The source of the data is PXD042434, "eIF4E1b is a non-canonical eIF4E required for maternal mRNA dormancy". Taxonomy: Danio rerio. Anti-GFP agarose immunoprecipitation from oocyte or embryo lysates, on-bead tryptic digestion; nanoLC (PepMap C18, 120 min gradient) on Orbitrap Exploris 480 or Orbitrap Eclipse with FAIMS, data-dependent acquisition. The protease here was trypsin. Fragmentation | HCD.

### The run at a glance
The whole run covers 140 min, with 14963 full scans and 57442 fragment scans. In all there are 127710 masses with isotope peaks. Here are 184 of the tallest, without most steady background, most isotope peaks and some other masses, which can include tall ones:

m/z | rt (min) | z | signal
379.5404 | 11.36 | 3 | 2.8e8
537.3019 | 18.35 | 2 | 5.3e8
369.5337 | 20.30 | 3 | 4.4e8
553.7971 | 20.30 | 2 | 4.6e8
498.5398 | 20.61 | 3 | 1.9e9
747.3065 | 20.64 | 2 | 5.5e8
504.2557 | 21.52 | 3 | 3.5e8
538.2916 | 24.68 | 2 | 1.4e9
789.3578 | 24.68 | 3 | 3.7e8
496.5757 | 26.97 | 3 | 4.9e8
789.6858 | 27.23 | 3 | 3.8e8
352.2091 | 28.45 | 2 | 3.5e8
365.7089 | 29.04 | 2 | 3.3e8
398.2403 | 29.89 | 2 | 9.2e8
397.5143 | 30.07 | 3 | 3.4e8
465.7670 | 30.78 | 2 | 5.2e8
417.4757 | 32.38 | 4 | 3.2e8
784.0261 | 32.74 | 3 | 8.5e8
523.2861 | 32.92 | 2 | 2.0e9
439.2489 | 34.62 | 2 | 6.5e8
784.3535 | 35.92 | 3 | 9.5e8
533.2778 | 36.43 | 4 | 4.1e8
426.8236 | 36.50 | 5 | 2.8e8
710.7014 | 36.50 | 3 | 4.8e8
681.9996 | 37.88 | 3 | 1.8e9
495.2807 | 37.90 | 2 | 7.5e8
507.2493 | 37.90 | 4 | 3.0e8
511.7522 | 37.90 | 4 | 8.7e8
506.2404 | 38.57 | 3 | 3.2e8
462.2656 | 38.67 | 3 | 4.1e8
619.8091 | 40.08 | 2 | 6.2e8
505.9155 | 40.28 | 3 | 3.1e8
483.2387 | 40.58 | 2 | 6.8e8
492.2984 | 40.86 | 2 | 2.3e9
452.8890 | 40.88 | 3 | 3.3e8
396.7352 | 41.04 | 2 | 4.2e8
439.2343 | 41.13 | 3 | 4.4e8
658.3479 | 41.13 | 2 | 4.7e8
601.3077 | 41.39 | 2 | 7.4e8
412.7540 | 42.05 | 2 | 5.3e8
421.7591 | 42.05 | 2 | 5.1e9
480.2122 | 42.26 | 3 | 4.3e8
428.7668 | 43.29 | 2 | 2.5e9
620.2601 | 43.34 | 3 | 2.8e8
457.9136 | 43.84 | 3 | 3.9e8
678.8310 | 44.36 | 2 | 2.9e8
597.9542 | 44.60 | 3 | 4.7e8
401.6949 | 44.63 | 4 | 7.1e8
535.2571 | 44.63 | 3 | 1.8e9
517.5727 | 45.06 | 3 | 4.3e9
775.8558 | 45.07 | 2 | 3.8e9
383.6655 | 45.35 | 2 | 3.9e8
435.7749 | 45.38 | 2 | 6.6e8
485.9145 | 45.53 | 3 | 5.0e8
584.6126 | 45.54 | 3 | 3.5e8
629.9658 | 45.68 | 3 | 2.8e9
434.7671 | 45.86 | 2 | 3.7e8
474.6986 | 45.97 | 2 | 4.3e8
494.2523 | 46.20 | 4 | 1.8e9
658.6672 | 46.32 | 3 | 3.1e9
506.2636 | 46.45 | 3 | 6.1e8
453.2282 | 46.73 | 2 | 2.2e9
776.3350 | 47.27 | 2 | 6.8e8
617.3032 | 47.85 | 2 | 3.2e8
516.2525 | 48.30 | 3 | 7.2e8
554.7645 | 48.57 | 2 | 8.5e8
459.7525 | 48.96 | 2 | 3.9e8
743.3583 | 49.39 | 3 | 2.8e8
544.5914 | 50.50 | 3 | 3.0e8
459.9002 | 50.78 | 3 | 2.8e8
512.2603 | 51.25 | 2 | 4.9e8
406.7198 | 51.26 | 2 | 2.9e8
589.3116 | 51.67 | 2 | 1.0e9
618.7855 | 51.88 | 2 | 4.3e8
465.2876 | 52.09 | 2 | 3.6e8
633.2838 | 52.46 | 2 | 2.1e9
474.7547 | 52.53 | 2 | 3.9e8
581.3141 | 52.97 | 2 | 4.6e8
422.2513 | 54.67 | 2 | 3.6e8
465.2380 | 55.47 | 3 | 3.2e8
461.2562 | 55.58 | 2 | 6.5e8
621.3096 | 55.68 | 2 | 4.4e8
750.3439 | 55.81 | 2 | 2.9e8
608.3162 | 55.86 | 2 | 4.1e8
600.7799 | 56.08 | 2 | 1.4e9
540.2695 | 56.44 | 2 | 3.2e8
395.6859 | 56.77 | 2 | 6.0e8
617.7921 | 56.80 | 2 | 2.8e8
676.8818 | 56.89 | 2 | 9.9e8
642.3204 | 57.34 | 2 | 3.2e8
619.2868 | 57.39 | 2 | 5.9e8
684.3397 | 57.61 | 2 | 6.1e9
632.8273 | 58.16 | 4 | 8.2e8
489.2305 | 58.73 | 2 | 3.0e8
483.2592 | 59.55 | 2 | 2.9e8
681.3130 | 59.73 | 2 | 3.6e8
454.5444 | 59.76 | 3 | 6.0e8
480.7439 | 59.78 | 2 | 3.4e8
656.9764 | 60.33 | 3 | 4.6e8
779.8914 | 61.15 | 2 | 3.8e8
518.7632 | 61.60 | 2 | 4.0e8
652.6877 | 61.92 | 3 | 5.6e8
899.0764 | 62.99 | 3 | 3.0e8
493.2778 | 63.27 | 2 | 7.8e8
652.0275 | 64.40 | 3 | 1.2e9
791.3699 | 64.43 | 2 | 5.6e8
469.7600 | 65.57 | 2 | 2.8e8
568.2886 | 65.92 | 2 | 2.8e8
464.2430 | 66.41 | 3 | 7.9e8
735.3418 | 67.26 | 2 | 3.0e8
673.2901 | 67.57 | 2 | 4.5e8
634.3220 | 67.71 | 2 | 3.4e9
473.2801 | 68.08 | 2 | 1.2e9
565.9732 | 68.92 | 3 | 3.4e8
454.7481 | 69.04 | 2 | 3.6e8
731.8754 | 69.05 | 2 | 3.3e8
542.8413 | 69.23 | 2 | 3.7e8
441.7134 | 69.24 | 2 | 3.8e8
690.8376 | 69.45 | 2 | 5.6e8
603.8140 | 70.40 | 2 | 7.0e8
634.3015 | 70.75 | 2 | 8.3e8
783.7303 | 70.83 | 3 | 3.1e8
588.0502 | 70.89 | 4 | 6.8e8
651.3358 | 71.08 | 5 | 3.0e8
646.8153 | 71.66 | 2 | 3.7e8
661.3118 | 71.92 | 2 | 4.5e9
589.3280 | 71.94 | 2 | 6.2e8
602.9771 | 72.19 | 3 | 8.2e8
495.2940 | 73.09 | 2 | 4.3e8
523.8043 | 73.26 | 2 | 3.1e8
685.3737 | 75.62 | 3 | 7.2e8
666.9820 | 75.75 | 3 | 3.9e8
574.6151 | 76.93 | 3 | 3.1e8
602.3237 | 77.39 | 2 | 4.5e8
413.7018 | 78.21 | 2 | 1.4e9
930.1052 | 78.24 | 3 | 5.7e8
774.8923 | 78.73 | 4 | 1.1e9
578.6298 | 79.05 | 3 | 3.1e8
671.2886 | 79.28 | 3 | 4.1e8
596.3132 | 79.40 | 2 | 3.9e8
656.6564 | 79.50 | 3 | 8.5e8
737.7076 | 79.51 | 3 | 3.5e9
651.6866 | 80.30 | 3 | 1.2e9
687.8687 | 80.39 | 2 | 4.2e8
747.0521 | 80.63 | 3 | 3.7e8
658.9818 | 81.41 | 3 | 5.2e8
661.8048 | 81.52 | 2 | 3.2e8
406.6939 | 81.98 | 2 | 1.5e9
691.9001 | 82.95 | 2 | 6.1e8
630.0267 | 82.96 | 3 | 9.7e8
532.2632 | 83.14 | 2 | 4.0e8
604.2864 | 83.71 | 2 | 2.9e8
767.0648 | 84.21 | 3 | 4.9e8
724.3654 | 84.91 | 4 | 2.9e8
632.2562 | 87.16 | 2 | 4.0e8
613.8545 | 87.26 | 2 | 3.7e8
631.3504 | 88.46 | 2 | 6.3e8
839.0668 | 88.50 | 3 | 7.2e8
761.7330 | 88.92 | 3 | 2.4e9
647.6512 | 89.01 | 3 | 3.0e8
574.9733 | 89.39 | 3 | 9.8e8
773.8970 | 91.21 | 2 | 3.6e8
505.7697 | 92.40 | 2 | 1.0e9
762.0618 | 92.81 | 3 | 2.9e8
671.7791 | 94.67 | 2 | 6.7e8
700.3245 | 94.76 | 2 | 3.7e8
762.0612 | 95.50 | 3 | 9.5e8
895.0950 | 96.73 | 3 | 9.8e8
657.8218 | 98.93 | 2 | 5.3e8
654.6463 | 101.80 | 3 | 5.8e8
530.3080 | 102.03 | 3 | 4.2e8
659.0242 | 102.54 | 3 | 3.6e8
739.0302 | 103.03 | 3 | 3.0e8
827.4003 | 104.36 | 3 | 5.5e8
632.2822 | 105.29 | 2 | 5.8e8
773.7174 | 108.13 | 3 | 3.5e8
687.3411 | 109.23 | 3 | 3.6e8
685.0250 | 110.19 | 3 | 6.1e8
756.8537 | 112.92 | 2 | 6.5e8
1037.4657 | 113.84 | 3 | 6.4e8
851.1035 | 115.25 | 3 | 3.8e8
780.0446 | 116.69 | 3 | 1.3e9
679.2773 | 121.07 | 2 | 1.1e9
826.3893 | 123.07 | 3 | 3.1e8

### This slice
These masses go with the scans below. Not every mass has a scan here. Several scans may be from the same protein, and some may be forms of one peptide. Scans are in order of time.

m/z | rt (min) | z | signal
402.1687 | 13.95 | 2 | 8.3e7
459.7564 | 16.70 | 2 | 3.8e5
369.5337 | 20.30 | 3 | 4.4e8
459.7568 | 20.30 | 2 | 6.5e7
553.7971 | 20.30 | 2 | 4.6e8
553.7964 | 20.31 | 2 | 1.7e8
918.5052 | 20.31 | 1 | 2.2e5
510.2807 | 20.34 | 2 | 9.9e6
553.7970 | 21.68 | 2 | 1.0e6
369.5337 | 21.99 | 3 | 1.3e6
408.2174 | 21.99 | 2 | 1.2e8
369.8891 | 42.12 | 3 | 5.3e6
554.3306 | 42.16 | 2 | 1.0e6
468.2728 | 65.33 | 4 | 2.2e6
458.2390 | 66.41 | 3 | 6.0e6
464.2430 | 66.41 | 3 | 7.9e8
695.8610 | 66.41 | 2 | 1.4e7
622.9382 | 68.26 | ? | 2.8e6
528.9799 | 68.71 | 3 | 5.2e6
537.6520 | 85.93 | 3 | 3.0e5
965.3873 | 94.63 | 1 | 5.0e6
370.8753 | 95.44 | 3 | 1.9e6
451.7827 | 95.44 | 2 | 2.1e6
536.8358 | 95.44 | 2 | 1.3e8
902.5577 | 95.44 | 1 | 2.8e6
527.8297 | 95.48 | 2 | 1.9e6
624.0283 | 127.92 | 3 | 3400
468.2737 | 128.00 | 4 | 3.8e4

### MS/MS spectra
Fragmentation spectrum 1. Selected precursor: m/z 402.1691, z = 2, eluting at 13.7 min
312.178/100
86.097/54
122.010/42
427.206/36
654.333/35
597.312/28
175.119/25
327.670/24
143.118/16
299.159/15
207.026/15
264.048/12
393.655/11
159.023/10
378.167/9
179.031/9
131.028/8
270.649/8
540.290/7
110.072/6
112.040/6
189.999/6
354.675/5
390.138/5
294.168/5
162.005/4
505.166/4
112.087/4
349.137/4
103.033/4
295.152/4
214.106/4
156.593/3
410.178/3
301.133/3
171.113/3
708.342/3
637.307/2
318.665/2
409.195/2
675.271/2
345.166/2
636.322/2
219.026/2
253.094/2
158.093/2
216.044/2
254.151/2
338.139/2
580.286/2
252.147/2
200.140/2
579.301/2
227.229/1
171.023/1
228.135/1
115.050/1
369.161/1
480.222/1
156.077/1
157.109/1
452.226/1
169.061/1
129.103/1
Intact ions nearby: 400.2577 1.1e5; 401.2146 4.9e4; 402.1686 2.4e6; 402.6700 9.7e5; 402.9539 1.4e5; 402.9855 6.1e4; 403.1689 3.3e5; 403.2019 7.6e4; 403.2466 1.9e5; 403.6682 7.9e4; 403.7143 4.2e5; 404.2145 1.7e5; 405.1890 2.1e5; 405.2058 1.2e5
ID: C[+45.9877]GGIDHR
Confidence: probable
Explained peaks: 175.119 = y1 +R; 312.178 = y2 +H; 427.206 = y3 +D; 540.290 = y4 +I; 270.649 = y4^2; 597.312 = y5 +G; 299.159 = y5^2; 654.333 = y6 +G; 327.670 = y6^2; 207.026 = b2 +C[+45.9877]G; 264.048 = b3 +G; 157.109 = y1-H2O; 158.093 = y1-NH3; 294.168 = y2-H2O; 295.152 = y2-NH3; 409.195 = y3-H2O; 410.178 = y3-NH3; 579.301 = y5-H2O; 580.286 = y5-NH3; 636.322 = y6-H2O; 637.307 = y6-NH3; 318.665 = y6-H2O^2; 122.010 = a1; 179.031 = a2; 393.655 = prec-NH3^2; 115.050 = int. GG; 143.118 = int. GI-CO; 171.113 = int. GI; 228.135 = int. GGI; 253.094 = int. DH; 86.097 = imm L/I; 110.072 = imm H; 112.087 = imm R-NH3

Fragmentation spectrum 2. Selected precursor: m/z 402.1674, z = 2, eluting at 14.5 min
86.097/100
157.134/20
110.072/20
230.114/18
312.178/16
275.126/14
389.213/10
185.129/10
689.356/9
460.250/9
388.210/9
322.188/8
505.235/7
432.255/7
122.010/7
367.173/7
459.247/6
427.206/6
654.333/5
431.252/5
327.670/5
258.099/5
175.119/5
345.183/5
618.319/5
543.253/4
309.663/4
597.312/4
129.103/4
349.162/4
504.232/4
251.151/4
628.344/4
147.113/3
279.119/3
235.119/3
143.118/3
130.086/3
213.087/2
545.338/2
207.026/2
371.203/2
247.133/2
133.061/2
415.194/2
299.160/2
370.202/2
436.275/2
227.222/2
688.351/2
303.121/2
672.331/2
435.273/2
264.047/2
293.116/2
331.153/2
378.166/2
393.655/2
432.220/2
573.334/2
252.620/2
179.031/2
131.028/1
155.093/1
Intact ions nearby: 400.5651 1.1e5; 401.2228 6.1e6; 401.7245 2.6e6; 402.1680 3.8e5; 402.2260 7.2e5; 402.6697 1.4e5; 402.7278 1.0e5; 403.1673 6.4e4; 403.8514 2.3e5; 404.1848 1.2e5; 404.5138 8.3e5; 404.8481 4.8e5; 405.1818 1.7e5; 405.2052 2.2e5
Same precursor as scan 1. Shared peaks include scan 1's b3, y1, y2, y3, y5, y5^2, y6 and y6^2.
ID: C[+45.9877]GGIDHR
Confidence: probable
Explained peaks: 175.119 = y1 +R; 312.178 = y2 +H; 427.206 = y3 +D; 597.312 = y5 +GI; 299.160 = y5^2; 654.333 = y6 +G; 327.670 = y6^2; 207.026 = b2 +C[+45.9877]G; 264.047 = b3 +G; 122.010 = a1; 179.031 = a2; 393.655 = prec-NH3^2; 86.097 = imm L/I; 110.072 = imm H

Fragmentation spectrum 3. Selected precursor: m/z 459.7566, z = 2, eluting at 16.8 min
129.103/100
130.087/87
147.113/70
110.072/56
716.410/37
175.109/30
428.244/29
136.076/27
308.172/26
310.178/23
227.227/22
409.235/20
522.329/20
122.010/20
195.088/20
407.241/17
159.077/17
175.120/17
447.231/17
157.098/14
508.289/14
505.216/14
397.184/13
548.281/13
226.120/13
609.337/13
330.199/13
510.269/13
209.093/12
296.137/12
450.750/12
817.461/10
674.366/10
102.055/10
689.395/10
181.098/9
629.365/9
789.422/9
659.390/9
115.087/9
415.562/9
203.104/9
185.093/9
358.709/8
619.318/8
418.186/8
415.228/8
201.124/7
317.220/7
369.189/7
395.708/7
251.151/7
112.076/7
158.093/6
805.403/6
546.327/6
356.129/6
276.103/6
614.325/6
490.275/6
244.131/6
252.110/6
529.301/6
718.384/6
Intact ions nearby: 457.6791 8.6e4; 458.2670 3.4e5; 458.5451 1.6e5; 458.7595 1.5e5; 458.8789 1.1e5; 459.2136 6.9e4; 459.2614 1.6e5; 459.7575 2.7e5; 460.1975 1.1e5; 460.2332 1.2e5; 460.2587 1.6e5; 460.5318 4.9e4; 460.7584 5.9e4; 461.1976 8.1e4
ID: TTGHLVYK
Confidence: secure
Explained peaks: 147.113 = y1 +K; 310.178 = y2 +Y; 522.329 = y4 +LV; 659.390 = y5 +H; 330.199 = y5^2; 716.410 = y6 +G; 358.709 = y6^2; 817.461 = y7 +T; 409.235 = y7^2; 203.104 = b2 +TT; 397.184 = b4 +GH; 510.269 = b5 +L; 609.337 = b6 +V; 129.103 = y1-H2O; 130.087 = y1-NH3; 185.093 = b2-H2O; 175.109 = a2; 369.189 = a4; 450.750 = prec-H2O^2; 159.077 = int. TG; 195.088 = int. GH; 251.151 = int. HL; 296.137 = int. TGH; 308.172 = int. GHL; 407.241 = int. GHLV; 110.072 = imm H; 136.076 = imm Y

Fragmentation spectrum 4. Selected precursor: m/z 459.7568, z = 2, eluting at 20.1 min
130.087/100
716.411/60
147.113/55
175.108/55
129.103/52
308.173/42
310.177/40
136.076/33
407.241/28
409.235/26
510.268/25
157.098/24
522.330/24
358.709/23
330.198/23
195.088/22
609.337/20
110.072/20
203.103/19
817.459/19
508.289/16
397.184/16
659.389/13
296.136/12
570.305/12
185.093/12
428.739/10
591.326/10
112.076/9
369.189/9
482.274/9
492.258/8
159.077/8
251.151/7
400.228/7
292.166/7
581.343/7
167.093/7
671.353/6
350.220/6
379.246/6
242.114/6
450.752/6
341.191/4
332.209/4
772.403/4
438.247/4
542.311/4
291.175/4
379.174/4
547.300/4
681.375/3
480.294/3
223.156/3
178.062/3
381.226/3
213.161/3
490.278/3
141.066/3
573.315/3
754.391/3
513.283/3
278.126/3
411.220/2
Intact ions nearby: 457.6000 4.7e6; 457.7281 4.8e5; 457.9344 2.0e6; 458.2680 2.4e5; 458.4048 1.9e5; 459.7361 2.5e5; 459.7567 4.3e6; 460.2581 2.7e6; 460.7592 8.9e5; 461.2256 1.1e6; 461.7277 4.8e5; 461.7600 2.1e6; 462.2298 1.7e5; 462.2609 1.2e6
The same precursor as scan 3, but 3 min later. The peaks in common include scan 3's y2, y4, y5, y5^2, y6, y6^2, y7 and y7^2.
ID: TTGHLVYK
Confidence: secure
Explained peaks: 147.113 = y1 +K; 310.177 = y2 +Y; 522.330 = y4 +LV; 659.389 = y5 +H; 330.198 = y5^2; 716.411 = y6 +G; 358.709 = y6^2; 817.459 = y7 +T; 409.235 = y7^2; 203.103 = b2 +TT; 397.184 = b4 +GH; 510.268 = b5 +L; 609.337 = b6 +V; 772.403 = b7 +Y; 129.103 = y1-H2O; 130.087 = y1-NH3; 292.166 = y2-H2O; 400.228 = y7-H2O^2; 185.093 = b2-H2O; 242.114 = b3-H2O; 379.174 = b4-H2O; 492.258 = b5-H2O; 591.326 = b6-H2O; 754.391 = b7-H2O; 175.108 = a2; 369.189 = a4; 482.274 = a5; 581.343 = a6; 450.752 = prec-H2O^2; 141.066 = int. TG-H2O; 159.077 = int. TG; 167.093 = int. GH-CO; 195.088 = int. GH; 213.161 = int. LV; 223.156 = int. HL-CO; 251.151 = int. HL; 278.126 = int. TGH-H2O; 296.136 = int. TGH; 308.173 = int. GHL; 350.220 = int. HLV; 407.241 = int. GHLV; 513.283 = int. HLVY; 110.072 = imm H; 136.076 = imm Y

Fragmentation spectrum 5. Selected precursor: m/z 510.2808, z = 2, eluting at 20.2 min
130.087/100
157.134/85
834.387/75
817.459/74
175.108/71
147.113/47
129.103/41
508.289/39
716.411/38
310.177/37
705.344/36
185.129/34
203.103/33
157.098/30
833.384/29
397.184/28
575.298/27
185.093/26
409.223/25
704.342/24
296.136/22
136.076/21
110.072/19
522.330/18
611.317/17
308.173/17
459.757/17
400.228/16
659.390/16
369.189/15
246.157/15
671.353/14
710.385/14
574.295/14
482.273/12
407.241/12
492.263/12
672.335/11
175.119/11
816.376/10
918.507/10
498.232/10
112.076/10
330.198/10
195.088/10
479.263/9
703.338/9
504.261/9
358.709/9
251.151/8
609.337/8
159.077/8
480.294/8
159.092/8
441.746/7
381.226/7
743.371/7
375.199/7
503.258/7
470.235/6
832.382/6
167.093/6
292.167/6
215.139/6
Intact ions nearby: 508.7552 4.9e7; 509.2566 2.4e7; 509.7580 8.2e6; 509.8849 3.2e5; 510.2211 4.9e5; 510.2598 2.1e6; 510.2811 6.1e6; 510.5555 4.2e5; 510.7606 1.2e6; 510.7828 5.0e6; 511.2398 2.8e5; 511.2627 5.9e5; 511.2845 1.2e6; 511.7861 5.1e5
Relative to scan 4, the neutral mass is about 101.05 Da heavier. Shared peaks include that scan's y1, y2, y4, y5, y5^2, y6, y6^2 and y7. Shifted by that mass, divided by the ion's charge: that scan's b4 to 498.232 (b5 here), b5 to 611.317 (b6 here), b6 to 710.385 (b7 here), y7^2 to 459.757 (y8^2 here).
ID: TTTGHLVYK
Confidence: secure
Explained peaks: 147.113 = y1 +K; 310.177 = y2 +Y; 522.330 = y4 +LV; 659.390 = y5 +H; 330.198 = y5^2; 716.411 = y6 +G; 358.709 = y6^2; 817.459 = y7 +T; 918.507 = y8 +T; 459.757 = y8^2; 203.103 = b2 +TT; 498.232 = b5 +TGH; 611.317 = b6 +L; 710.385 = b7 +V; 129.103 = y1-H2O; 130.087 = y1-NH3; 292.167 = y2-H2O; 400.228 = y7-H2O^2; 185.093 = b2-H2O; 175.108 = a2; 470.235 = a5; 159.077 = int. TG; 167.093 = int. GH-CO; 195.088 = int. GH; 251.151 = int. HL; 296.136 = int. TGH; 308.173 = int. GHL; 397.184 = int. TTGH; 407.241 = int. GHLV; 409.223 = int. TGHL; 110.072 = imm H; 136.076 = imm Y

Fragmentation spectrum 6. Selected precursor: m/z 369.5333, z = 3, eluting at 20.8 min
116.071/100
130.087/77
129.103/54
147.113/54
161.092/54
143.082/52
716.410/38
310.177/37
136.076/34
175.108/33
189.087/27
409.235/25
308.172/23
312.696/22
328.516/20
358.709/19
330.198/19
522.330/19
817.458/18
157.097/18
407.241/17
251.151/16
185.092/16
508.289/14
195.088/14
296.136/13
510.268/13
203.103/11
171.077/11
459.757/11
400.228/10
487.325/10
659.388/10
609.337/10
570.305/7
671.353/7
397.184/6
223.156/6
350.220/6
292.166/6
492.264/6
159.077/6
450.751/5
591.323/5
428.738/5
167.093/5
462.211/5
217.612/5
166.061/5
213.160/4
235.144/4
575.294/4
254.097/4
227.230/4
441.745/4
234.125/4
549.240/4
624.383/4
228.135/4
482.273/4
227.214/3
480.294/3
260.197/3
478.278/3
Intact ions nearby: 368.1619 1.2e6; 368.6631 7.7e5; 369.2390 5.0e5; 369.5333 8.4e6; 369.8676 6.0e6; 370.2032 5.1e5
Against scan 5, the neutral mass is about 87.03 Da heavier. The peaks in common include that scan's y2, y4, y5, y5^2, y6, y6^2, y7 and y8^2.
ID: STTTGHLVYK
Confidence: secure
Explained peaks: 147.113 = y1 +K; 310.177 = y2 +Y; 522.330 = y4 +LV; 659.388 = y5 +H; 330.198 = y5^2; 716.410 = y6 +G; 358.709 = y6^2; 817.458 = y7 +T; 409.235 = y7^2; 459.757 = y8^2 +T; 189.087 = b2 +ST; 129.103 = y1-H2O; 130.087 = y1-NH3; 292.166 = y2-H2O; 400.228 = y7-H2O^2; 450.751 = y8-H2O^2; 171.077 = b2-H2O; 161.092 = a2; 159.077 = int. TG; 167.093 = int. GH-CO; 175.108 = int. TT-CO; 185.092 = int. TT-H2O; 195.088 = int. GH; 203.103 = int. TT; 213.160 = int. LV; 223.156 = int. HL-CO; 251.151 = int. HL; 296.136 = int. TGH; 308.172 = int. GHL; 350.220 = int. HLV; 397.184 = int. TTGH; 407.241 = int. GHLV; 136.076 = imm Y

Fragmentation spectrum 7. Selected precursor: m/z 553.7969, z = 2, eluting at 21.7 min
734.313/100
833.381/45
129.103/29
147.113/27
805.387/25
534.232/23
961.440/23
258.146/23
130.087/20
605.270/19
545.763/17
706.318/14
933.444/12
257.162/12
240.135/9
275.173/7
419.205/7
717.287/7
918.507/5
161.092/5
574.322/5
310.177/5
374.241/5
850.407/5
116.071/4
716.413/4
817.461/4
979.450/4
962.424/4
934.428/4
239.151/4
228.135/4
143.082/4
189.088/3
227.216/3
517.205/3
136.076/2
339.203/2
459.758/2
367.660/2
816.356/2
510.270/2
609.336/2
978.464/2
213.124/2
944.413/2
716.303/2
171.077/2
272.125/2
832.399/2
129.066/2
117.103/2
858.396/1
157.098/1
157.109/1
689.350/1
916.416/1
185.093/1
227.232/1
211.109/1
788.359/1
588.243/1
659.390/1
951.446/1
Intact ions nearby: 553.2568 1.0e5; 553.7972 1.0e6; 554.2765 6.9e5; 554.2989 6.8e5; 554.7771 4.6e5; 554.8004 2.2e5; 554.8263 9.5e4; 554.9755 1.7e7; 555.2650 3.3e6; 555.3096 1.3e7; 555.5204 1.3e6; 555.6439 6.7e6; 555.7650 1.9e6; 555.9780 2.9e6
The same neutral mass as scan 6, at another charge. The peaks in common include that scan's b2, y1, y2, y5, y6, y7 and y8^2.
ID: STTTGHLVYK
Confidence: secure
Explained peaks: 147.113 = y1 +K; 310.177 = y2 +Y; 659.390 = y5 +HLV; 716.413 = y6 +G; 817.461 = y7 +T; 918.507 = y8 +T; 459.758 = y8^2; 189.088 = b2 +ST; 129.103 = y1-H2O; 130.087 = y1-NH3; 171.077 = b2-H2O; 272.125 = b3-H2O; 161.092 = a2; 136.076 = imm Y
Probable co-eluting peptide: RFDDAEVQK/2 at m/z 554.28, with 275.173 = y2; 374.241 = y3; 419.205 = b3; 534.232 = b4; 574.322 = y5; 605.270 = b5; 689.350 = y6; 734.313 = b6; 833.381 = b7; 951.446 = y8; 961.440 = b8

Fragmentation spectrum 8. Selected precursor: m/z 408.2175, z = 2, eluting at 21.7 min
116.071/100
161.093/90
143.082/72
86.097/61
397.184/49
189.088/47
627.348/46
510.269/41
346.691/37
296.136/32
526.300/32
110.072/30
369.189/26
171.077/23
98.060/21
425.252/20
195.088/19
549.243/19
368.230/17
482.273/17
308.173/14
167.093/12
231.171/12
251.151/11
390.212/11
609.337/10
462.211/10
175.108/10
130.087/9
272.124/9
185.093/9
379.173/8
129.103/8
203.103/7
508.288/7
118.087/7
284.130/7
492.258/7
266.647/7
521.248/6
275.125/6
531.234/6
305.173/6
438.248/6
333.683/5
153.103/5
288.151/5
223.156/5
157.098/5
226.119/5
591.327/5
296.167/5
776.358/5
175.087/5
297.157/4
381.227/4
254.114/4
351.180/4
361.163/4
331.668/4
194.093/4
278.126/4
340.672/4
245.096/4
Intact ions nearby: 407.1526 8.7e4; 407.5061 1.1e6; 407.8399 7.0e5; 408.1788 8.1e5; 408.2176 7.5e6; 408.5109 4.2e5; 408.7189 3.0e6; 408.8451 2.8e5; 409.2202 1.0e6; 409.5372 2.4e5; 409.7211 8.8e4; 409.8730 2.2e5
Compared with scan 6, the neutral mass is about 291.16 Da lighter. Recurring here: that scan's b2. Shifted by that mass: that scan's y4 to 231.171 (y2 here), y5 to 368.230 (y3 here), y6 to 425.252 (y4 here), y7 to 526.300 (y5 here).
ID: STTTGHLV
Confidence: secure
Explained peaks: 118.087 = y1 +V; 231.171 = y2 +L; 368.230 = y3 +H; 425.252 = y4 +G; 526.300 = y5 +T; 627.348 = y6 +T; 189.088 = b2 +ST; 508.288 = y5-H2O; 609.337 = y6-H2O; 305.173 = y6-H2O^2; 171.077 = b2-H2O; 272.124 = b3-H2O; 284.130 = b6-H2O^2; 340.672 = b7-H2O^2; 161.093 = a2; 278.126 = int. TGH-H2O; 296.136 = int. TGH; 308.173 = int. GHL; 397.184 = int. TTGH; 86.097 = imm L/I; 110.072 = imm H

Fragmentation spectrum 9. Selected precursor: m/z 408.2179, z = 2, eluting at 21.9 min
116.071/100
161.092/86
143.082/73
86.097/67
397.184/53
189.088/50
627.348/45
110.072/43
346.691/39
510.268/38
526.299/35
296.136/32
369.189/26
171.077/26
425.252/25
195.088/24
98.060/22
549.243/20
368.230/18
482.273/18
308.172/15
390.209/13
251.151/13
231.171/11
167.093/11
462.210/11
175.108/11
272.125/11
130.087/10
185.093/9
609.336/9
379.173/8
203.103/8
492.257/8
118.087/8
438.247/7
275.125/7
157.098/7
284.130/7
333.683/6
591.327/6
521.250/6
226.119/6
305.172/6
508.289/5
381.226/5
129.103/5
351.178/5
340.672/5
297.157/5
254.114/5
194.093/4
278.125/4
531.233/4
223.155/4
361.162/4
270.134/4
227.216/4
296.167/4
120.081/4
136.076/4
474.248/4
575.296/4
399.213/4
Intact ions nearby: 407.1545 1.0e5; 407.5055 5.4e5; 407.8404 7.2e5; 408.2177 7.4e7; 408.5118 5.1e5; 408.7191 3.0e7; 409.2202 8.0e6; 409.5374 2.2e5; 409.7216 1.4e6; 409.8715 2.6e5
The same precursor as scan 8 and at about the same time. Shared peaks include scan 8's b2, y1, y2, y3, y4, y5 and y6.
ID: STTTGHLV
Confidence: secure
Explained peaks: 118.087 = y1 +V; 231.171 = y2 +L; 368.230 = y3 +H; 425.252 = y4 +G; 526.299 = y5 +T; 627.348 = y6 +T; 189.088 = b2 +ST; 508.289 = y5-H2O; 609.336 = y6-H2O; 305.172 = y6-H2O^2; 171.077 = b2-H2O; 272.125 = b3-H2O; 284.130 = b6-H2O^2; 340.672 = b7-H2O^2; 161.092 = a2; 399.213 = prec-H2O^2; 167.093 = int. GH-CO; 175.108 = int. TT-CO; 185.093 = int. TT-H2O; 195.088 = int. GH; 203.103 = int. TT; 223.155 = int. HL-CO; 251.151 = int. HL; 278.125 = int. TGH-H2O; 296.136 = int. TGH; 308.172 = int. GHL; 397.184 = int. TTGH; 86.097 = imm L/I; 110.072 = imm H

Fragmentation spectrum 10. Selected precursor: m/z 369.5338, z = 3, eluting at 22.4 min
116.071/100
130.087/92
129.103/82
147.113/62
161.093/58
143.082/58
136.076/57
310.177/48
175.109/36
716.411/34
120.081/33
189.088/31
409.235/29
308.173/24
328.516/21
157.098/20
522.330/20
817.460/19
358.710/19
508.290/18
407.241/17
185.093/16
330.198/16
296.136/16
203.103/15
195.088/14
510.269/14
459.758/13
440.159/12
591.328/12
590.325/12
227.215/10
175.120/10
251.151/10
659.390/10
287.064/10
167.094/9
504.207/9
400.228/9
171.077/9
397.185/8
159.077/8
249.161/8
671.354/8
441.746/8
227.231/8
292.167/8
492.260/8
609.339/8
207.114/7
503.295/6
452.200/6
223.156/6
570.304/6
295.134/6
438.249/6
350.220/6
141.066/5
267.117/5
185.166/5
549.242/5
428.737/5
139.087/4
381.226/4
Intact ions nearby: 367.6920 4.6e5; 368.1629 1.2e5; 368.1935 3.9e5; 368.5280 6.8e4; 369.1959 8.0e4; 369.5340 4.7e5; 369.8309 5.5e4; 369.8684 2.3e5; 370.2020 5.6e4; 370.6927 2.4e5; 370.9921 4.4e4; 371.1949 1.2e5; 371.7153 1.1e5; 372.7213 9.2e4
Same neutral mass as scan 7, at another charge. Shared peaks include scan 7's b2, y1, y2, y5, y6, y7 and y8^2.
ID: STTTGHLVYK
Confidence: secure
Explained peaks: 147.113 = y1 +K; 310.177 = y2 +Y; 522.330 = y4 +LV; 659.390 = y5 +H; 330.198 = y5^2; 716.411 = y6 +G; 358.710 = y6^2; 817.460 = y7 +T; 409.235 = y7^2; 459.758 = y8^2 +T; 189.088 = b2 +ST; 129.103 = y1-H2O; 130.087 = y1-NH3; 292.167 = y2-H2O; 400.228 = y7-H2O^2; 171.077 = b2-H2O; 161.093 = a2; 141.066 = int. TG-H2O; 159.077 = int. TG; 167.094 = int. GH-CO; 175.109 = int. TT-CO; 185.093 = int. TT-H2O; 195.088 = int. GH; 203.103 = int. TT; 223.156 = int. HL-CO; 251.151 = int. HL; 296.136 = int. TGH; 308.173 = int. GHL; 350.220 = int. HLV; 397.185 = int. TTGH; 407.241 = int. GHLV; 136.076 = imm Y

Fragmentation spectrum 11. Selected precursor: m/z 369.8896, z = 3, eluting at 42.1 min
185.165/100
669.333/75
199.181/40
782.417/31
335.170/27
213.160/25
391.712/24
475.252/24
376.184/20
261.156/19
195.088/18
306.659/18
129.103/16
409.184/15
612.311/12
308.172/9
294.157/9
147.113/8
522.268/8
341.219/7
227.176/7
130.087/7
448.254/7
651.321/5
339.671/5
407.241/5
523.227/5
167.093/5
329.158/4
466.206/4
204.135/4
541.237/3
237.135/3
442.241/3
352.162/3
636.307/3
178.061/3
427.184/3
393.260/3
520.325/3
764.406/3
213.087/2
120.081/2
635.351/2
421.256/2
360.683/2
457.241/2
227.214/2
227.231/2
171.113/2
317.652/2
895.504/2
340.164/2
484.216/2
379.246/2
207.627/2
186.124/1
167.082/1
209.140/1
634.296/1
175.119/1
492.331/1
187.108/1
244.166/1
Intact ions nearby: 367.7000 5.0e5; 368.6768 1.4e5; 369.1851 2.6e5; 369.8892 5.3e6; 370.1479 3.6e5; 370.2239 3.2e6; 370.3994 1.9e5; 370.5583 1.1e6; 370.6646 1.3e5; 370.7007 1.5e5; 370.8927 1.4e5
ID: LVIIGHVDGGK
Confidence: secure
Explained peaks: 147.113 = y1 +K; 204.135 = y2 +G; 261.156 = y3 +G; 376.184 = y4 +D; 475.252 = y5 +V; 612.311 = y6 +H; 306.659 = y6^2; 669.333 = y7 +G; 335.170 = y7^2; 782.417 = y8 +I; 391.712 = y8^2; 895.504 = y9 +I; 448.254 = y9^2; 213.160 = b2 +LV; 129.103 = y1-H2O; 130.087 = y1-NH3; 186.124 = y2-H2O; 187.108 = y2-NH3; 457.241 = y5-H2O; 651.321 = y7-H2O; 764.406 = y8-H2O; 185.165 = a2; 167.093 = int. GH-CO; 171.113 = int. IG; 195.088 = int. GH; 199.181 = int. II-CO; 209.140 = int. HV-CO; 227.176 = int. II; 237.135 = int. HV; 294.157 = int. GHV; 308.172 = int. IGH; 352.162 = int. HVD; 407.241 = int. IGHV; 409.184 = int. GHVD; 421.256 = int. IIGH

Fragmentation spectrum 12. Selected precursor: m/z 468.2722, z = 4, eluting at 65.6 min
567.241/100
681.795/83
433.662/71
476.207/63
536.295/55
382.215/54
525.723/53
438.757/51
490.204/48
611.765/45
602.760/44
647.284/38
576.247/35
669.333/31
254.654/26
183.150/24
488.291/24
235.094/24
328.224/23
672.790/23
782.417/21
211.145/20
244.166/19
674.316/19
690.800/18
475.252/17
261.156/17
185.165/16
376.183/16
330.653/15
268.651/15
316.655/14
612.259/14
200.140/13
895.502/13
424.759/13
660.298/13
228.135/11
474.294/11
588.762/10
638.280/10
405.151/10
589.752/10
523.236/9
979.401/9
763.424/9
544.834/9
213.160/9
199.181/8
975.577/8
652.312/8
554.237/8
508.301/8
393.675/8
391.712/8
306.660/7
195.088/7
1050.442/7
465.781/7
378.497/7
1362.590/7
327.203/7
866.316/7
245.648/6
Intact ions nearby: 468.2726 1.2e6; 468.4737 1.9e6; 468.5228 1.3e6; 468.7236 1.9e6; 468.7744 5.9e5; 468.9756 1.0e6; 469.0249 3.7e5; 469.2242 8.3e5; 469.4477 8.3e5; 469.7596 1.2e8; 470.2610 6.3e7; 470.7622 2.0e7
Compared with scan 11, the neutral mass is about 762.41 Da heavier. The peaks in common include scan 11's y3, y4, y5, y6^2, y7, y8, y8^2 and y9. Moved by the same mass: scan 11's b2 to 975.577 (b8 here).
ID: ERIHINLVIIGHVDGGK
Confidence: secure
Explained peaks: 261.156 = y3 +GGK; 376.183 = y4 +D; 475.252 = y5 +V; 306.660 = y6^2 +H; 669.333 = y7 +G; 782.417 = y8 +I; 391.712 = y8^2; 895.502 = y9 +I; 536.295 = b4; 268.651 = b4^2; 763.424 = b6 +IN; 382.215 = b6^2; 438.757 = b7^2 +L; 975.577 = b8 +V; 488.291 = b8^2; 544.834 = b9^2 +I; 652.312 = y7-NH3; 508.301 = a4; 327.203 = int. NLV

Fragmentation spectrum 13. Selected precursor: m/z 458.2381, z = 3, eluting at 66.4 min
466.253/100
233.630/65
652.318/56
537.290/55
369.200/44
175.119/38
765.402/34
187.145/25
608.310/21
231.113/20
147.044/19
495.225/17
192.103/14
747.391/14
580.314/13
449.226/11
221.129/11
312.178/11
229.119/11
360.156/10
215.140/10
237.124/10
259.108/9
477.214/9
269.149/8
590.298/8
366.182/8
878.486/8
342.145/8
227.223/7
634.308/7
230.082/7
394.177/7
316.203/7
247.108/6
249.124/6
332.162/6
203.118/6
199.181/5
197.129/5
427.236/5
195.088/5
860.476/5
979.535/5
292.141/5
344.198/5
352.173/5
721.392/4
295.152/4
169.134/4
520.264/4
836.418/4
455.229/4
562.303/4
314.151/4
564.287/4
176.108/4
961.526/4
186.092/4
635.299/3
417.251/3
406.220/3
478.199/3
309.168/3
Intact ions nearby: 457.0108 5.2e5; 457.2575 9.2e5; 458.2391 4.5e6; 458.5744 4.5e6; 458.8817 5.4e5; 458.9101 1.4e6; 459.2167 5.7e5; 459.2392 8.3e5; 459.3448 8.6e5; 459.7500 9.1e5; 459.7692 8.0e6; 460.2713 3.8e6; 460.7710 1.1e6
ID: YT(-18.01)FTIIDAPGHR
Confidence: favoured
Close rivals: YTFT(-18.01)IIDAPGHR (outside chance)
Same sequence; the site is what is uncertain.
Explained peaks (first sequence): 175.119 = y1 +R; 312.178 = y2 +H; 369.200 = y3 +G; 466.253 = y4 +P; 233.630 = y4^2; 537.290 = y5 +A; 269.149 = y5^2; 652.318 = y6 +D; 765.402 = y7 +I; 878.486 = y8 +I; 979.535 = y9 +T; 247.108 = b2 +YT(-18.01); 394.177 = b3 +F; 495.225 = b4 +T; 608.310 = b5 +I; 721.392 = b6 +I; 836.418 = b7 +D; 295.152 = y2-NH3; 352.173 = y3-NH3; 449.226 = y4-NH3; 520.264 = y5-NH3; 634.308 = y6-H2O; 747.391 = y7-H2O; 860.476 = y8-H2O; 961.526 = y9-H2O; 477.214 = b4-H2O; 590.298 = b5-H2O; 366.182 = a3; 580.314 = a5; 187.145 = int. TI-CO; 195.088 = int. GH; 197.129 = int. TI-H2O; 203.118 = int. T(-18.01)F-CO; 215.140 = int. TI; 221.129 = int. FT-CO; 229.119 = int. ID; 231.113 = int. T(-18.01)F; 249.124 = int. FT; 292.141 = int. PGH; 314.151 = int. T(-18.01)FT-H2O; 332.162 = int. T(-18.01)FT

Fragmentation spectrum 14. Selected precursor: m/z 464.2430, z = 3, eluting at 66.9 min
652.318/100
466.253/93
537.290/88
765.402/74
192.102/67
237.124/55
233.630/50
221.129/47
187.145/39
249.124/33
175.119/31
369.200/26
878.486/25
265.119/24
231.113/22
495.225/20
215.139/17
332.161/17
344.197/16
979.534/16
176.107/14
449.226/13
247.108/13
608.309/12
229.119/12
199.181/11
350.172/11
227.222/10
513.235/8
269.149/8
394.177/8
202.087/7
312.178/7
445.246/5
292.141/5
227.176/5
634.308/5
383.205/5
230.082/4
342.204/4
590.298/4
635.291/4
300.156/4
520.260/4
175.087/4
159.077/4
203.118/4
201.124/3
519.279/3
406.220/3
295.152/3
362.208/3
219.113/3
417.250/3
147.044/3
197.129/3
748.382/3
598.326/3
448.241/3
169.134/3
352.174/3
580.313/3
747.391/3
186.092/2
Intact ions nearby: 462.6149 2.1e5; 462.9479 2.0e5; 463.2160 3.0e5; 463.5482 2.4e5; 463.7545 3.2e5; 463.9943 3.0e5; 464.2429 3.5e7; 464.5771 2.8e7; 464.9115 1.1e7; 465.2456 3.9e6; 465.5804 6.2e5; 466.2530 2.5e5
ID: YTFTIIDAPGHR
Confidence: secure
Explained peaks: 175.119 = y1 +R; 312.178 = y2 +H; 369.200 = y3 +G; 466.253 = y4 +P; 233.630 = y4^2; 537.290 = y5 +A; 269.149 = y5^2; 652.318 = y6 +D; 765.402 = y7 +I; 383.205 = y7^2; 878.486 = y8 +I; 979.534 = y9 +T; 265.119 = b2 +YT; 513.235 = b4 +FT; 295.152 = y2-NH3; 352.174 = y3-NH3; 448.241 = y4-H2O; 449.226 = y4-NH3; 520.260 = y5-NH3; 634.308 = y6-H2O; 635.291 = y6-NH3; 747.391 = y7-H2O; 748.382 = y7-NH3; 247.108 = b2-H2O; 394.177 = b3-H2O; 495.225 = b4-H2O; 608.309 = b5-H2O; 237.124 = a2; 187.145 = int. TI-CO; 197.129 = int. TI-H2O; 199.181 = int. II-CO; 201.124 = int. ID-CO; 215.139 = int. TI; 221.129 = int. TF-CO; 227.176 = int. II; 229.119 = int. ID; 231.113 = int. TF-H2O; 249.124 = int. TF; 292.141 = int. PGH; 300.156 = int. IDA; 332.161 = int. TFT-H2O; 342.204 = int. IID; 344.197 = int. FTI-H2O; 350.172 = int. TFT; 362.208 = int. FTI

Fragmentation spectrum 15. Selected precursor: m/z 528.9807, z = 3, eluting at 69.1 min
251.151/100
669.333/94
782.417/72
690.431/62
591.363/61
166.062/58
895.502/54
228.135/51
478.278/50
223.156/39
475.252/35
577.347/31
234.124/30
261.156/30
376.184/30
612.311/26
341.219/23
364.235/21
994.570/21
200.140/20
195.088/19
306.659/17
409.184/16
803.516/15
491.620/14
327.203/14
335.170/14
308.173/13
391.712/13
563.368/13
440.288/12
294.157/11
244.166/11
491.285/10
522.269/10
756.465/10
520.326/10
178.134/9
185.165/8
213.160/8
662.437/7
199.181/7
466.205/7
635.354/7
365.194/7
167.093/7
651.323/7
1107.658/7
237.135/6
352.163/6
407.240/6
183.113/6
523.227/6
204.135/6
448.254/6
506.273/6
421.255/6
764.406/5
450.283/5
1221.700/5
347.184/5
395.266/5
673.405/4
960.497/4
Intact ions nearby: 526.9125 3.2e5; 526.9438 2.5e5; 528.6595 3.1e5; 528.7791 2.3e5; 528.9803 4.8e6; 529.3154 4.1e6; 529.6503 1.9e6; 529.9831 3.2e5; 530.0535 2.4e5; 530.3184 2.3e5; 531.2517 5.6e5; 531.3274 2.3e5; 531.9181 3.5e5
Against scan 12, this peptide measures about 285.14 Da lighter. Recurring here: scan 12's y3, y4, y5, y6^2, y7, y8, y8^2 and y9. Shifted by that mass: scan 12's b4 to 251.151 (b2 here), b6 to 478.278 (b4 here), b8 to 690.431 (b6 here).
ID: IHINLVIIGHVDGGK
Confidence: secure
Explained peaks: 204.135 = y2 +GK; 261.156 = y3 +G; 376.184 = y4 +D; 475.252 = y5 +V; 612.311 = y6 +H; 306.659 = y6^2; 669.333 = y7 +G; 335.170 = y7^2; 782.417 = y8 +I; 391.712 = y8^2; 895.502 = y9 +I; 448.254 = y9^2; 994.570 = y10 +V; 1107.658 = y11 +L; 1221.700 = y12 +N; 491.285 = y14^3 +HI; 251.151 = b2 +IH; 364.235 = b3 +I; 478.278 = b4 +N; 591.363 = b5 +L; 690.431 = b6 +V; 803.516 = b7 +I; 651.323 = y7-H2O; 764.406 = y8-H2O; 673.405 = b6-NH3; 223.156 = a2; 450.283 = a4; 563.368 = a5; 662.437 = a6; 167.093 = int. GH-CO; 185.165 = int. LV-CO; 195.088 = int. GH; 200.140 = int. IN-CO; 213.160 = int. LV; 228.135 = int. IN; 237.135 = int. HV; 294.157 = int. GHV; 308.173 = int. IGH; 327.203 = int. NLV; 341.219 = int. INL; 352.163 = int. HVD; 365.194 = int. HIN; 407.240 = int. IGHV; 409.184 = int. GHVD; 421.255 = int. IIGH; 440.288 = int. INLV; 491.620 = y14^3 iso1

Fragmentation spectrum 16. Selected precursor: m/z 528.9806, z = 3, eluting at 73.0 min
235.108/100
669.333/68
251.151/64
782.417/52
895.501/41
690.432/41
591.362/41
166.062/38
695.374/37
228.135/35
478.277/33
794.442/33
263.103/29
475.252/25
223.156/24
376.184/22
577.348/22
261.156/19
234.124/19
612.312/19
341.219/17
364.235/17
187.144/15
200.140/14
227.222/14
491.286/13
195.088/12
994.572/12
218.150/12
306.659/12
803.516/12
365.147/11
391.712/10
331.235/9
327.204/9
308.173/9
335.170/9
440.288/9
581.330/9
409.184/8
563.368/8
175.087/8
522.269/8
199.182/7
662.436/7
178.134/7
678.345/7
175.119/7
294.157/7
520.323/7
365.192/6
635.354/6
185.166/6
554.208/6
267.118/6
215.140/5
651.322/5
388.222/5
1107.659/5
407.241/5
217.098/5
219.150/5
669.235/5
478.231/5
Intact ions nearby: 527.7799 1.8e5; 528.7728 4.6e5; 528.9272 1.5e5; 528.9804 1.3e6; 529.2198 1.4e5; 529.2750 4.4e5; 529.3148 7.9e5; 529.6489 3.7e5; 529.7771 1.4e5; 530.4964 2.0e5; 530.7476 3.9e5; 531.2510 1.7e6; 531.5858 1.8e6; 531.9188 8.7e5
The same precursor as scan 15, but 4 min later. Recurring here: that scan's y7, y7^2, y8, y8^2, y9, y10, y11 and y14^3.
ID: IHINLVIIGHVDGGK
Confidence: secure
Explained peaks: 261.156 = y3 +GGK; 376.184 = y4 +D; 475.252 = y5 +V; 612.312 = y6 +H; 306.659 = y6^2; 669.333 = y7 +G; 335.170 = y7^2; 782.417 = y8 +I; 391.712 = y8^2; 895.501 = y9 +I; 994.572 = y10 +V; 1107.659 = y11 +L; 491.286 = y14^3 +HIN; 251.151 = b2 +IH; 364.235 = b3 +I; 478.277 = b4 +N; 591.362 = b5 +L; 690.432 = b6 +V; 803.516 = b7 +I; 651.322 = y7-H2O; 223.156 = a2; 563.368 = a5; 662.436 = a6; 195.088 = int. GH; 200.140 = int. IN-CO; 228.135 = int. IN; 294.157 = int. GHV; 308.173 = int. IGH; 327.204 = int. NLV; 341.219 = int. INL; 365.192 = int. HIN; 407.241 = int. IGHV; 409.184 = int. GHVD; 440.288 = int. INLV

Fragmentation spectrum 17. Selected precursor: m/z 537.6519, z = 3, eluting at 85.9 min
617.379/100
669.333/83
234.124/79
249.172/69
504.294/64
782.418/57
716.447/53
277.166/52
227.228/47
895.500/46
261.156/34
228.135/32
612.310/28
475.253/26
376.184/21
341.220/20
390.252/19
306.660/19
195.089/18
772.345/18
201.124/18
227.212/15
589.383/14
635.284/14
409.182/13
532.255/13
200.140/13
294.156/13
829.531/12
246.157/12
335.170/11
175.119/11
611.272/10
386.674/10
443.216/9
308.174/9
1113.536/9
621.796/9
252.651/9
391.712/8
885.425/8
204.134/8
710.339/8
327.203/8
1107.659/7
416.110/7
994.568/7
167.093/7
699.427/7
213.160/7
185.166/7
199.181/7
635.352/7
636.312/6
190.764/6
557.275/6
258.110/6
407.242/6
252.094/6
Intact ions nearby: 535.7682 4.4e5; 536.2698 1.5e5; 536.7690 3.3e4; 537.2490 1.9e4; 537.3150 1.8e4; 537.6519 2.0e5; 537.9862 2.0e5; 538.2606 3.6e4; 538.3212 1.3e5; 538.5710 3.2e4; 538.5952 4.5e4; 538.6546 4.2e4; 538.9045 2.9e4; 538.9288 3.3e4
Relative to scan 15, the neutral mass is about 26.01 Da heavier. Recurring here: that scan's y6^2, y7, y7^2, y8, y8^2, y9, y10 and y11. Moved by the same mass: scan 15's b2 to 277.166, b3 to 390.252, b4 to 504.294, b5 to 617.379, b6 to 716.447.
ID: (+26.02)-IHINLVIIGHVDGGK
Confidence: probable
Explained peaks: 204.134 = y2 +GK; 261.156 = y3 +G; 376.184 = y4 +D; 475.253 = y5 +V; 612.310 = y6 +H; 306.660 = y6^2; 669.333 = y7 +G; 335.170 = y7^2; 782.418 = y8 +I; 391.712 = y8^2; 895.500 = y9 +I; 994.568 = y10 +V; 1107.659 = y11 +L; 277.166 = b2 +(+26.02)-IH; 390.252 = b3 +I; 504.294 = b4 +N; 252.651 = b4^2; 617.379 = b5 +L; 716.447 = b6 +V; 829.531 = b7 +I; 699.427 = b6-NH3; 249.172 = a2; 589.383 = a5; 167.093 = int. GH-CO; 185.166 = int. LV-CO; 195.089 = int. GH; 200.140 = int. IN-CO; 213.160 = int. LV; 228.135 = int. IN; 294.156 = int. GHV; 308.174 = int. IGH; 327.203 = int. NLV; 341.220 = int. INL; 407.242 = int. IGHV; 409.182 = int. GHVD

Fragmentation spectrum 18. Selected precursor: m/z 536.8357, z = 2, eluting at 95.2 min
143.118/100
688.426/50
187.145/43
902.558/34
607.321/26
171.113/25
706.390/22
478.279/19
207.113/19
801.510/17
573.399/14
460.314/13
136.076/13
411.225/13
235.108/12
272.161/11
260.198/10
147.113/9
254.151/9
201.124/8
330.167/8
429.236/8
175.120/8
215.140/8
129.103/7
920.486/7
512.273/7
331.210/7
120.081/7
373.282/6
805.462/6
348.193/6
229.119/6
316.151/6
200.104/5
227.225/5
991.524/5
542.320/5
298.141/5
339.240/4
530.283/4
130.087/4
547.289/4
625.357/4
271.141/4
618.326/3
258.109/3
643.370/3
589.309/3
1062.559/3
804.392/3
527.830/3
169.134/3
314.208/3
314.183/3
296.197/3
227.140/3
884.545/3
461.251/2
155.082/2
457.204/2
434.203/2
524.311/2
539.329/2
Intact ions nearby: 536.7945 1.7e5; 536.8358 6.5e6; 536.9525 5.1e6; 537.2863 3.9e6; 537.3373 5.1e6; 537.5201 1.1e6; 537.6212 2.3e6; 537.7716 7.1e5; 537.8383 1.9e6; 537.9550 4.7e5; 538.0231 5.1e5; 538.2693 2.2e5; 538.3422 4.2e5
ID: GITIDISLLK
Confidence: secure
Explained peaks: 147.113 = y1 +K; 260.198 = y2 +L; 373.282 = y3 +L; 460.314 = y4 +S; 573.399 = y5 +I; 688.426 = y6 +D; 801.510 = y7 +I; 902.558 = y8 +T; 171.113 = b2 +GI; 272.161 = b3 +T; 129.103 = y1-H2O; 130.087 = y1-NH3; 884.545 = y8-H2O; 254.151 = b3-H2O; 143.118 = a2; 527.830 = prec-H2O^2; 187.145 = int. IT-CO; 201.124 = int. IS; 215.140 = int. IT; 229.119 = int. ID; 296.197 = int. ISL-H2O; 298.141 = int. DIS-H2O; 314.208 = int. ISL; 316.151 = int. DIS; 330.167 = int. TID; 429.236 = int. IDIS
Probable co-eluting peptide: AYLAGAAADVVEFGVR/3 at m/z 536.95, with 175.120 = y1; 235.108 = b2; 331.210 = y3; 348.193 = b3; 478.279 = y4; 547.289 = b6; 607.321 = y5; 618.326 = b7; 706.390 = y6; 804.392 = b9; 805.462 = y7; 920.486 = y8; 991.524 = y9; 1062.559 = y10

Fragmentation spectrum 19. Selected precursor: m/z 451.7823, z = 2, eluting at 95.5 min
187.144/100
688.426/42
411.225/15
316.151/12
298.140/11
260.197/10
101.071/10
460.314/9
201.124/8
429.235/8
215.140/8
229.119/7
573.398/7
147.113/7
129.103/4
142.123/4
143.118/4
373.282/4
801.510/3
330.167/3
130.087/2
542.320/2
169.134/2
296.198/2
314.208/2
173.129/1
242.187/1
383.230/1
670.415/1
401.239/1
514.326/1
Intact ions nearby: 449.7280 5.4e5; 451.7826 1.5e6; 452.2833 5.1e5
Against scan 18, this peptide measures about 170.11 Da lighter. The two peak together, so the shorter may have broken off the longer in the ion source. Recurring here: scan 18's y1, y2, y3, y4, y5, y6 and y7.
ID: TIDISLLK
Confidence: secure
Explained peaks: 147.113 = y1 +K; 260.197 = y2 +L; 373.282 = y3 +L; 460.314 = y4 +S; 573.398 = y5 +I; 688.426 = y6 +D; 801.510 = y7 +I; 215.140 = b2 +TI; 330.167 = b3 +D; 129.103 = y1-H2O; 130.087 = y1-NH3; 242.187 = y2-H2O; 670.415 = y6-H2O; 187.144 = a2; 173.129 = int. IS-CO; 201.124 = int. IS; 229.119 = int. ID; 296.198 = int. ISL-H2O; 298.140 = int. DIS-H2O; 314.208 = int. ISL; 316.151 = int. DIS; 429.235 = int. IDIS

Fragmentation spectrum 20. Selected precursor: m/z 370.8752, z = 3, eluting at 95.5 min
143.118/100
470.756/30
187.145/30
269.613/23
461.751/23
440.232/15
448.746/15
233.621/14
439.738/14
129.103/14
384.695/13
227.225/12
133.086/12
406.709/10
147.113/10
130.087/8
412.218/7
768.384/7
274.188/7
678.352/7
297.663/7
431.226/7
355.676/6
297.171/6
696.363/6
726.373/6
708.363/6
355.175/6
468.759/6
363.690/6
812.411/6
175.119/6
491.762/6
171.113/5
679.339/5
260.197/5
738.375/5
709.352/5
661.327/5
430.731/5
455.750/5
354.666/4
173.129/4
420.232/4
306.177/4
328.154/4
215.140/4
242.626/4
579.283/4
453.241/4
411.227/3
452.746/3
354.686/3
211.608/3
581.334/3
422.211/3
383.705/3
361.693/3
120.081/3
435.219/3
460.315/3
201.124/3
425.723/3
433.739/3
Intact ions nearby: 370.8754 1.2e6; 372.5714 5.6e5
Against scan 18, the neutral mass is about 37.95 Da heavier. Recurring here: scan 18's b2, y1, y2 and y4. Moved by the same mass: that scan's y6 to 726.373.
ID: GITIDISLLK and a calcium ion in place of two protons (+37.947 Da), position not fixed by the fragments
Confidence: probable
Explained peaks: 147.113 = y1 +K; 260.197 = y2 +L; 187.145 = y3^2 +L; 460.315 = y4 +S; 726.373 = y6 +D(+37.95)I; 363.690 = y6^2; 420.232 = y7^2 +I; 470.756 = y8^2 +T; 171.113 = b2 +GI; 129.103 = y1-H2O; 130.087 = y1-NH3; 708.363 = y6-H2O; 709.352 = y6-NH3; 354.686 = y6-H2O^2; 355.175 = y6-NH3^2; 411.227 = y7-H2O^2; 461.751 = y8-H2O^2; 143.118 = a2; 173.129 = int. IS-CO; 201.124 = int. IS; 215.140 = int. IT

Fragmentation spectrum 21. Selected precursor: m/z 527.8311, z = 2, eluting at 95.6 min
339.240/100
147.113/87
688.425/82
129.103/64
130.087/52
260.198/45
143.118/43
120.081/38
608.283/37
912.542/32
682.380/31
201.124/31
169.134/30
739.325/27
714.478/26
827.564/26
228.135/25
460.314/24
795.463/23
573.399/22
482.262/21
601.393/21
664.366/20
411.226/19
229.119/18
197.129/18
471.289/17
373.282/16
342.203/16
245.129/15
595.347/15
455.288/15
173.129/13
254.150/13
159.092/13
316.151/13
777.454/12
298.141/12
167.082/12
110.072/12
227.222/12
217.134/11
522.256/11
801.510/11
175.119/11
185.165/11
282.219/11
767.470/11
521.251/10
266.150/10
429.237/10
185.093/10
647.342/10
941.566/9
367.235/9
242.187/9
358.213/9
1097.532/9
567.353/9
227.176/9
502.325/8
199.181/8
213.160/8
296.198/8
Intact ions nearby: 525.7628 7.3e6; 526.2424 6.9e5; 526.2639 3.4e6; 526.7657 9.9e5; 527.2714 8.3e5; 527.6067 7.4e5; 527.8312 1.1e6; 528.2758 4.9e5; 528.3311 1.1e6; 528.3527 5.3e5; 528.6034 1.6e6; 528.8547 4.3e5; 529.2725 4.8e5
Compared with scan 18, the neutral mass is about 18.01 Da lighter. Recurring here: that scan's y1, y2, y3, y4, y5, y6 and y7. Moved by the same mass: that scan's b3 to 254.150.
ID: GIT(-18.01)IDISLLK
Confidence: probable
Explained peaks: 147.113 = y1 +K; 260.198 = y2 +L; 373.282 = y3 +L; 460.314 = y4 +S; 573.399 = y5 +I; 688.425 = y6 +D; 801.510 = y7 +I; 254.150 = b3 +GIT(-18.01); 367.235 = b4 +I; 482.262 = b5 +D; 595.347 = b6 +I; 682.380 = b7 +S; 795.463 = b8 +L; 129.103 = y1-H2O; 130.087 = y1-NH3; 242.187 = y2-H2O; 664.366 = b7-H2O; 777.454 = b8-H2O; 143.118 = a2; 339.240 = a4; 567.353 = a6; 767.470 = a8; 298.141 = int. DIS-H2O; 316.151 = int. DIS; 342.203 = int. IDI; 429.237 = int. IDIS

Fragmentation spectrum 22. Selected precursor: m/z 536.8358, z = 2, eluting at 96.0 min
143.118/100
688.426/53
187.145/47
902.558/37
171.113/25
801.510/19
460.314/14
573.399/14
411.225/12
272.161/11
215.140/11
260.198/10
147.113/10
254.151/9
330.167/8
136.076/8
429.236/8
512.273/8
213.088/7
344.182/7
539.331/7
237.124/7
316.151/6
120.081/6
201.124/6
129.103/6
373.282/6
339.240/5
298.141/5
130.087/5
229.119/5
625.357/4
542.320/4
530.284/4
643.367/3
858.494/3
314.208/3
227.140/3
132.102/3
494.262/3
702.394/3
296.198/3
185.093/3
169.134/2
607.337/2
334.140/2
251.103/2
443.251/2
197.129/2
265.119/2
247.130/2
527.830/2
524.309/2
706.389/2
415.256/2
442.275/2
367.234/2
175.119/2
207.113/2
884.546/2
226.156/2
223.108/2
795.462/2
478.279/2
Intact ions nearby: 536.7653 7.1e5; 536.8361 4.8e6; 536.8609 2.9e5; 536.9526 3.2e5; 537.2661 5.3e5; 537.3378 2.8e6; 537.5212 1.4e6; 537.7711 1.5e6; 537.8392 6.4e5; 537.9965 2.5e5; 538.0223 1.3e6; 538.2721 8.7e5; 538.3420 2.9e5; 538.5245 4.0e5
Same precursor as scan 18. Shared peaks include scan 18's y1, y2, y3, y4, y5, y6, y7 and y8.
ID: GITIDISLLK
Confidence: secure
Explained peaks: 147.113 = y1 +K; 260.198 = y2 +L; 373.282 = y3 +L; 460.314 = y4 +S; 573.399 = y5 +I; 688.426 = y6 +D; 801.510 = y7 +I; 902.558 = y8 +T; 171.113 = b2 +GI; 272.161 = b3 +T; 129.103 = y1-H2O; 130.087 = y1-NH3; 884.546 = y8-H2O; 254.151 = b3-H2O; 367.234 = b4-H2O; 795.462 = b8-H2O; 143.118 = a2; 527.830 = prec-H2O^2; 187.145 = int. IT-CO; 197.129 = int. IT-H2O; 201.124 = int. IS; 215.140 = int. IT; 229.119 = int. ID; 296.198 = int. ISL-H2O; 298.141 = int. DIS-H2O; 314.208 = int. ISL; 316.151 = int. DIS; 330.167 = int. TID; 429.236 = int. IDIS; 443.251 = int. ITID

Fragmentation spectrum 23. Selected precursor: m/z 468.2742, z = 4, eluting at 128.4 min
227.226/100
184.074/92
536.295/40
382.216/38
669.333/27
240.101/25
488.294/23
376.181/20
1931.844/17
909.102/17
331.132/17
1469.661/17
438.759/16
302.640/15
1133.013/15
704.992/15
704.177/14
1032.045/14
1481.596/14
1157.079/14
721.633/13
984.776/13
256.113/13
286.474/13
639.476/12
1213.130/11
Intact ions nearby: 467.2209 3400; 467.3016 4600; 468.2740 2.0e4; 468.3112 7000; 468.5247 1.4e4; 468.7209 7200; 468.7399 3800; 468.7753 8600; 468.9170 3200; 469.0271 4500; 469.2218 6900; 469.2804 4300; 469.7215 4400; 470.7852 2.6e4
The same precursor as scan 12, but 63 min later. The peaks in common include scan 12's b4, b6^2, b7^2, b8^2, y4 and y7.
ID: ERIHINLVIIGHVDGGK
Confidence: probable
Explained peaks: 376.181 = y4; 669.333 = y7 +GHV; 536.295 = b4; 382.216 = b6^2 +IN; 438.759 = b7^2 +L; 488.294 = b8^2 +V

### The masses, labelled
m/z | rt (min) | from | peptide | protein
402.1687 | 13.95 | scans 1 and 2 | C[+45.9877]GGIDHR | eef1a1l3
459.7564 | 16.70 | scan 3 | TTGHLVYK | eef1a1l3
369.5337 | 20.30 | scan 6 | STTTGHLVYK | eef1a1l3
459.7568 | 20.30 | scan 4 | TTGHLVYK | eef1a1l3
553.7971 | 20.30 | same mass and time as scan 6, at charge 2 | STTTGHLVYK | eef1a1l3
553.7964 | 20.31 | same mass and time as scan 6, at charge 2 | STTTGHLVYK | eef1a1l3
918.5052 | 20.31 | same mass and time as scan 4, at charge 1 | TTGHLVYK | eef1a1l3
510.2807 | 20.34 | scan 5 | TTTGHLVYK | eef1a1l3
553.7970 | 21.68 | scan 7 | STTTGHLVYK | eef1a1l3
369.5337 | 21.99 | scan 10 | STTTGHLVYK | eef1a1l3
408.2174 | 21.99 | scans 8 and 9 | STTTGHLV | eef1a1l3
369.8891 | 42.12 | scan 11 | LVIIGHVDGGK | eef1a1l3
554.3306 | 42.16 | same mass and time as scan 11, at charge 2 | LVIIGHVDGGK | eef1a1l3
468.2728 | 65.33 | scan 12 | ERIHINLVIIGHVDGGK | eef1a1l3
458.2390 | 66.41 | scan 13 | YT(-18.01)FTIIDAPGHR (site uncertain) | eef1a1l3
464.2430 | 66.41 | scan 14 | YTFTIIDAPGHR | eef1a1l3
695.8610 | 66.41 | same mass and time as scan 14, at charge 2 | YTFTIIDAPGHR | eef1a1l3
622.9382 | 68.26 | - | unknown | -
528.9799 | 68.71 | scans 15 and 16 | IHINLVIIGHVDGGK | eef1a1l3
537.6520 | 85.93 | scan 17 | (+26.02)-IHINLVIIGHVDGGK | eef1a1l3
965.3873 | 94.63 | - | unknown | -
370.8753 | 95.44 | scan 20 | GITIDISLLK plus a calcium ion in place of two protons (+37.947 Da), site not determined | eef1a1l3
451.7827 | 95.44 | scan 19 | TIDISLLK | eef1a1l3
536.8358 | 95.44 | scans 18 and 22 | GITIDISLLK | eef1a1l3
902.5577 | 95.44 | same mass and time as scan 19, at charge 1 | TIDISLLK | eef1a1l3
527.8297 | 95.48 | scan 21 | GIT(-18.01)IDISLLK | eef1a1l3
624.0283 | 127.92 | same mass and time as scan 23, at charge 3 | ERIHINLVIIGHVDGGK | eef1a1l3
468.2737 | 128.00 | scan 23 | ERIHINLVIIGHVDGGK | eef1a1l3

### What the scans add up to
- Scans 1, 2, 3, 4, 5, 6, 7, 8, 9, 10, 11, 12, 13, 14, 15, 16, 17, 18, 19, 20, 21, 22 and 23: 11 peptides of Elongation factor 1-alpha (eef1a1l3, Q7ZWA1). These scans cover residues 29-62, 95-104 and 110-121 of its 483 residues.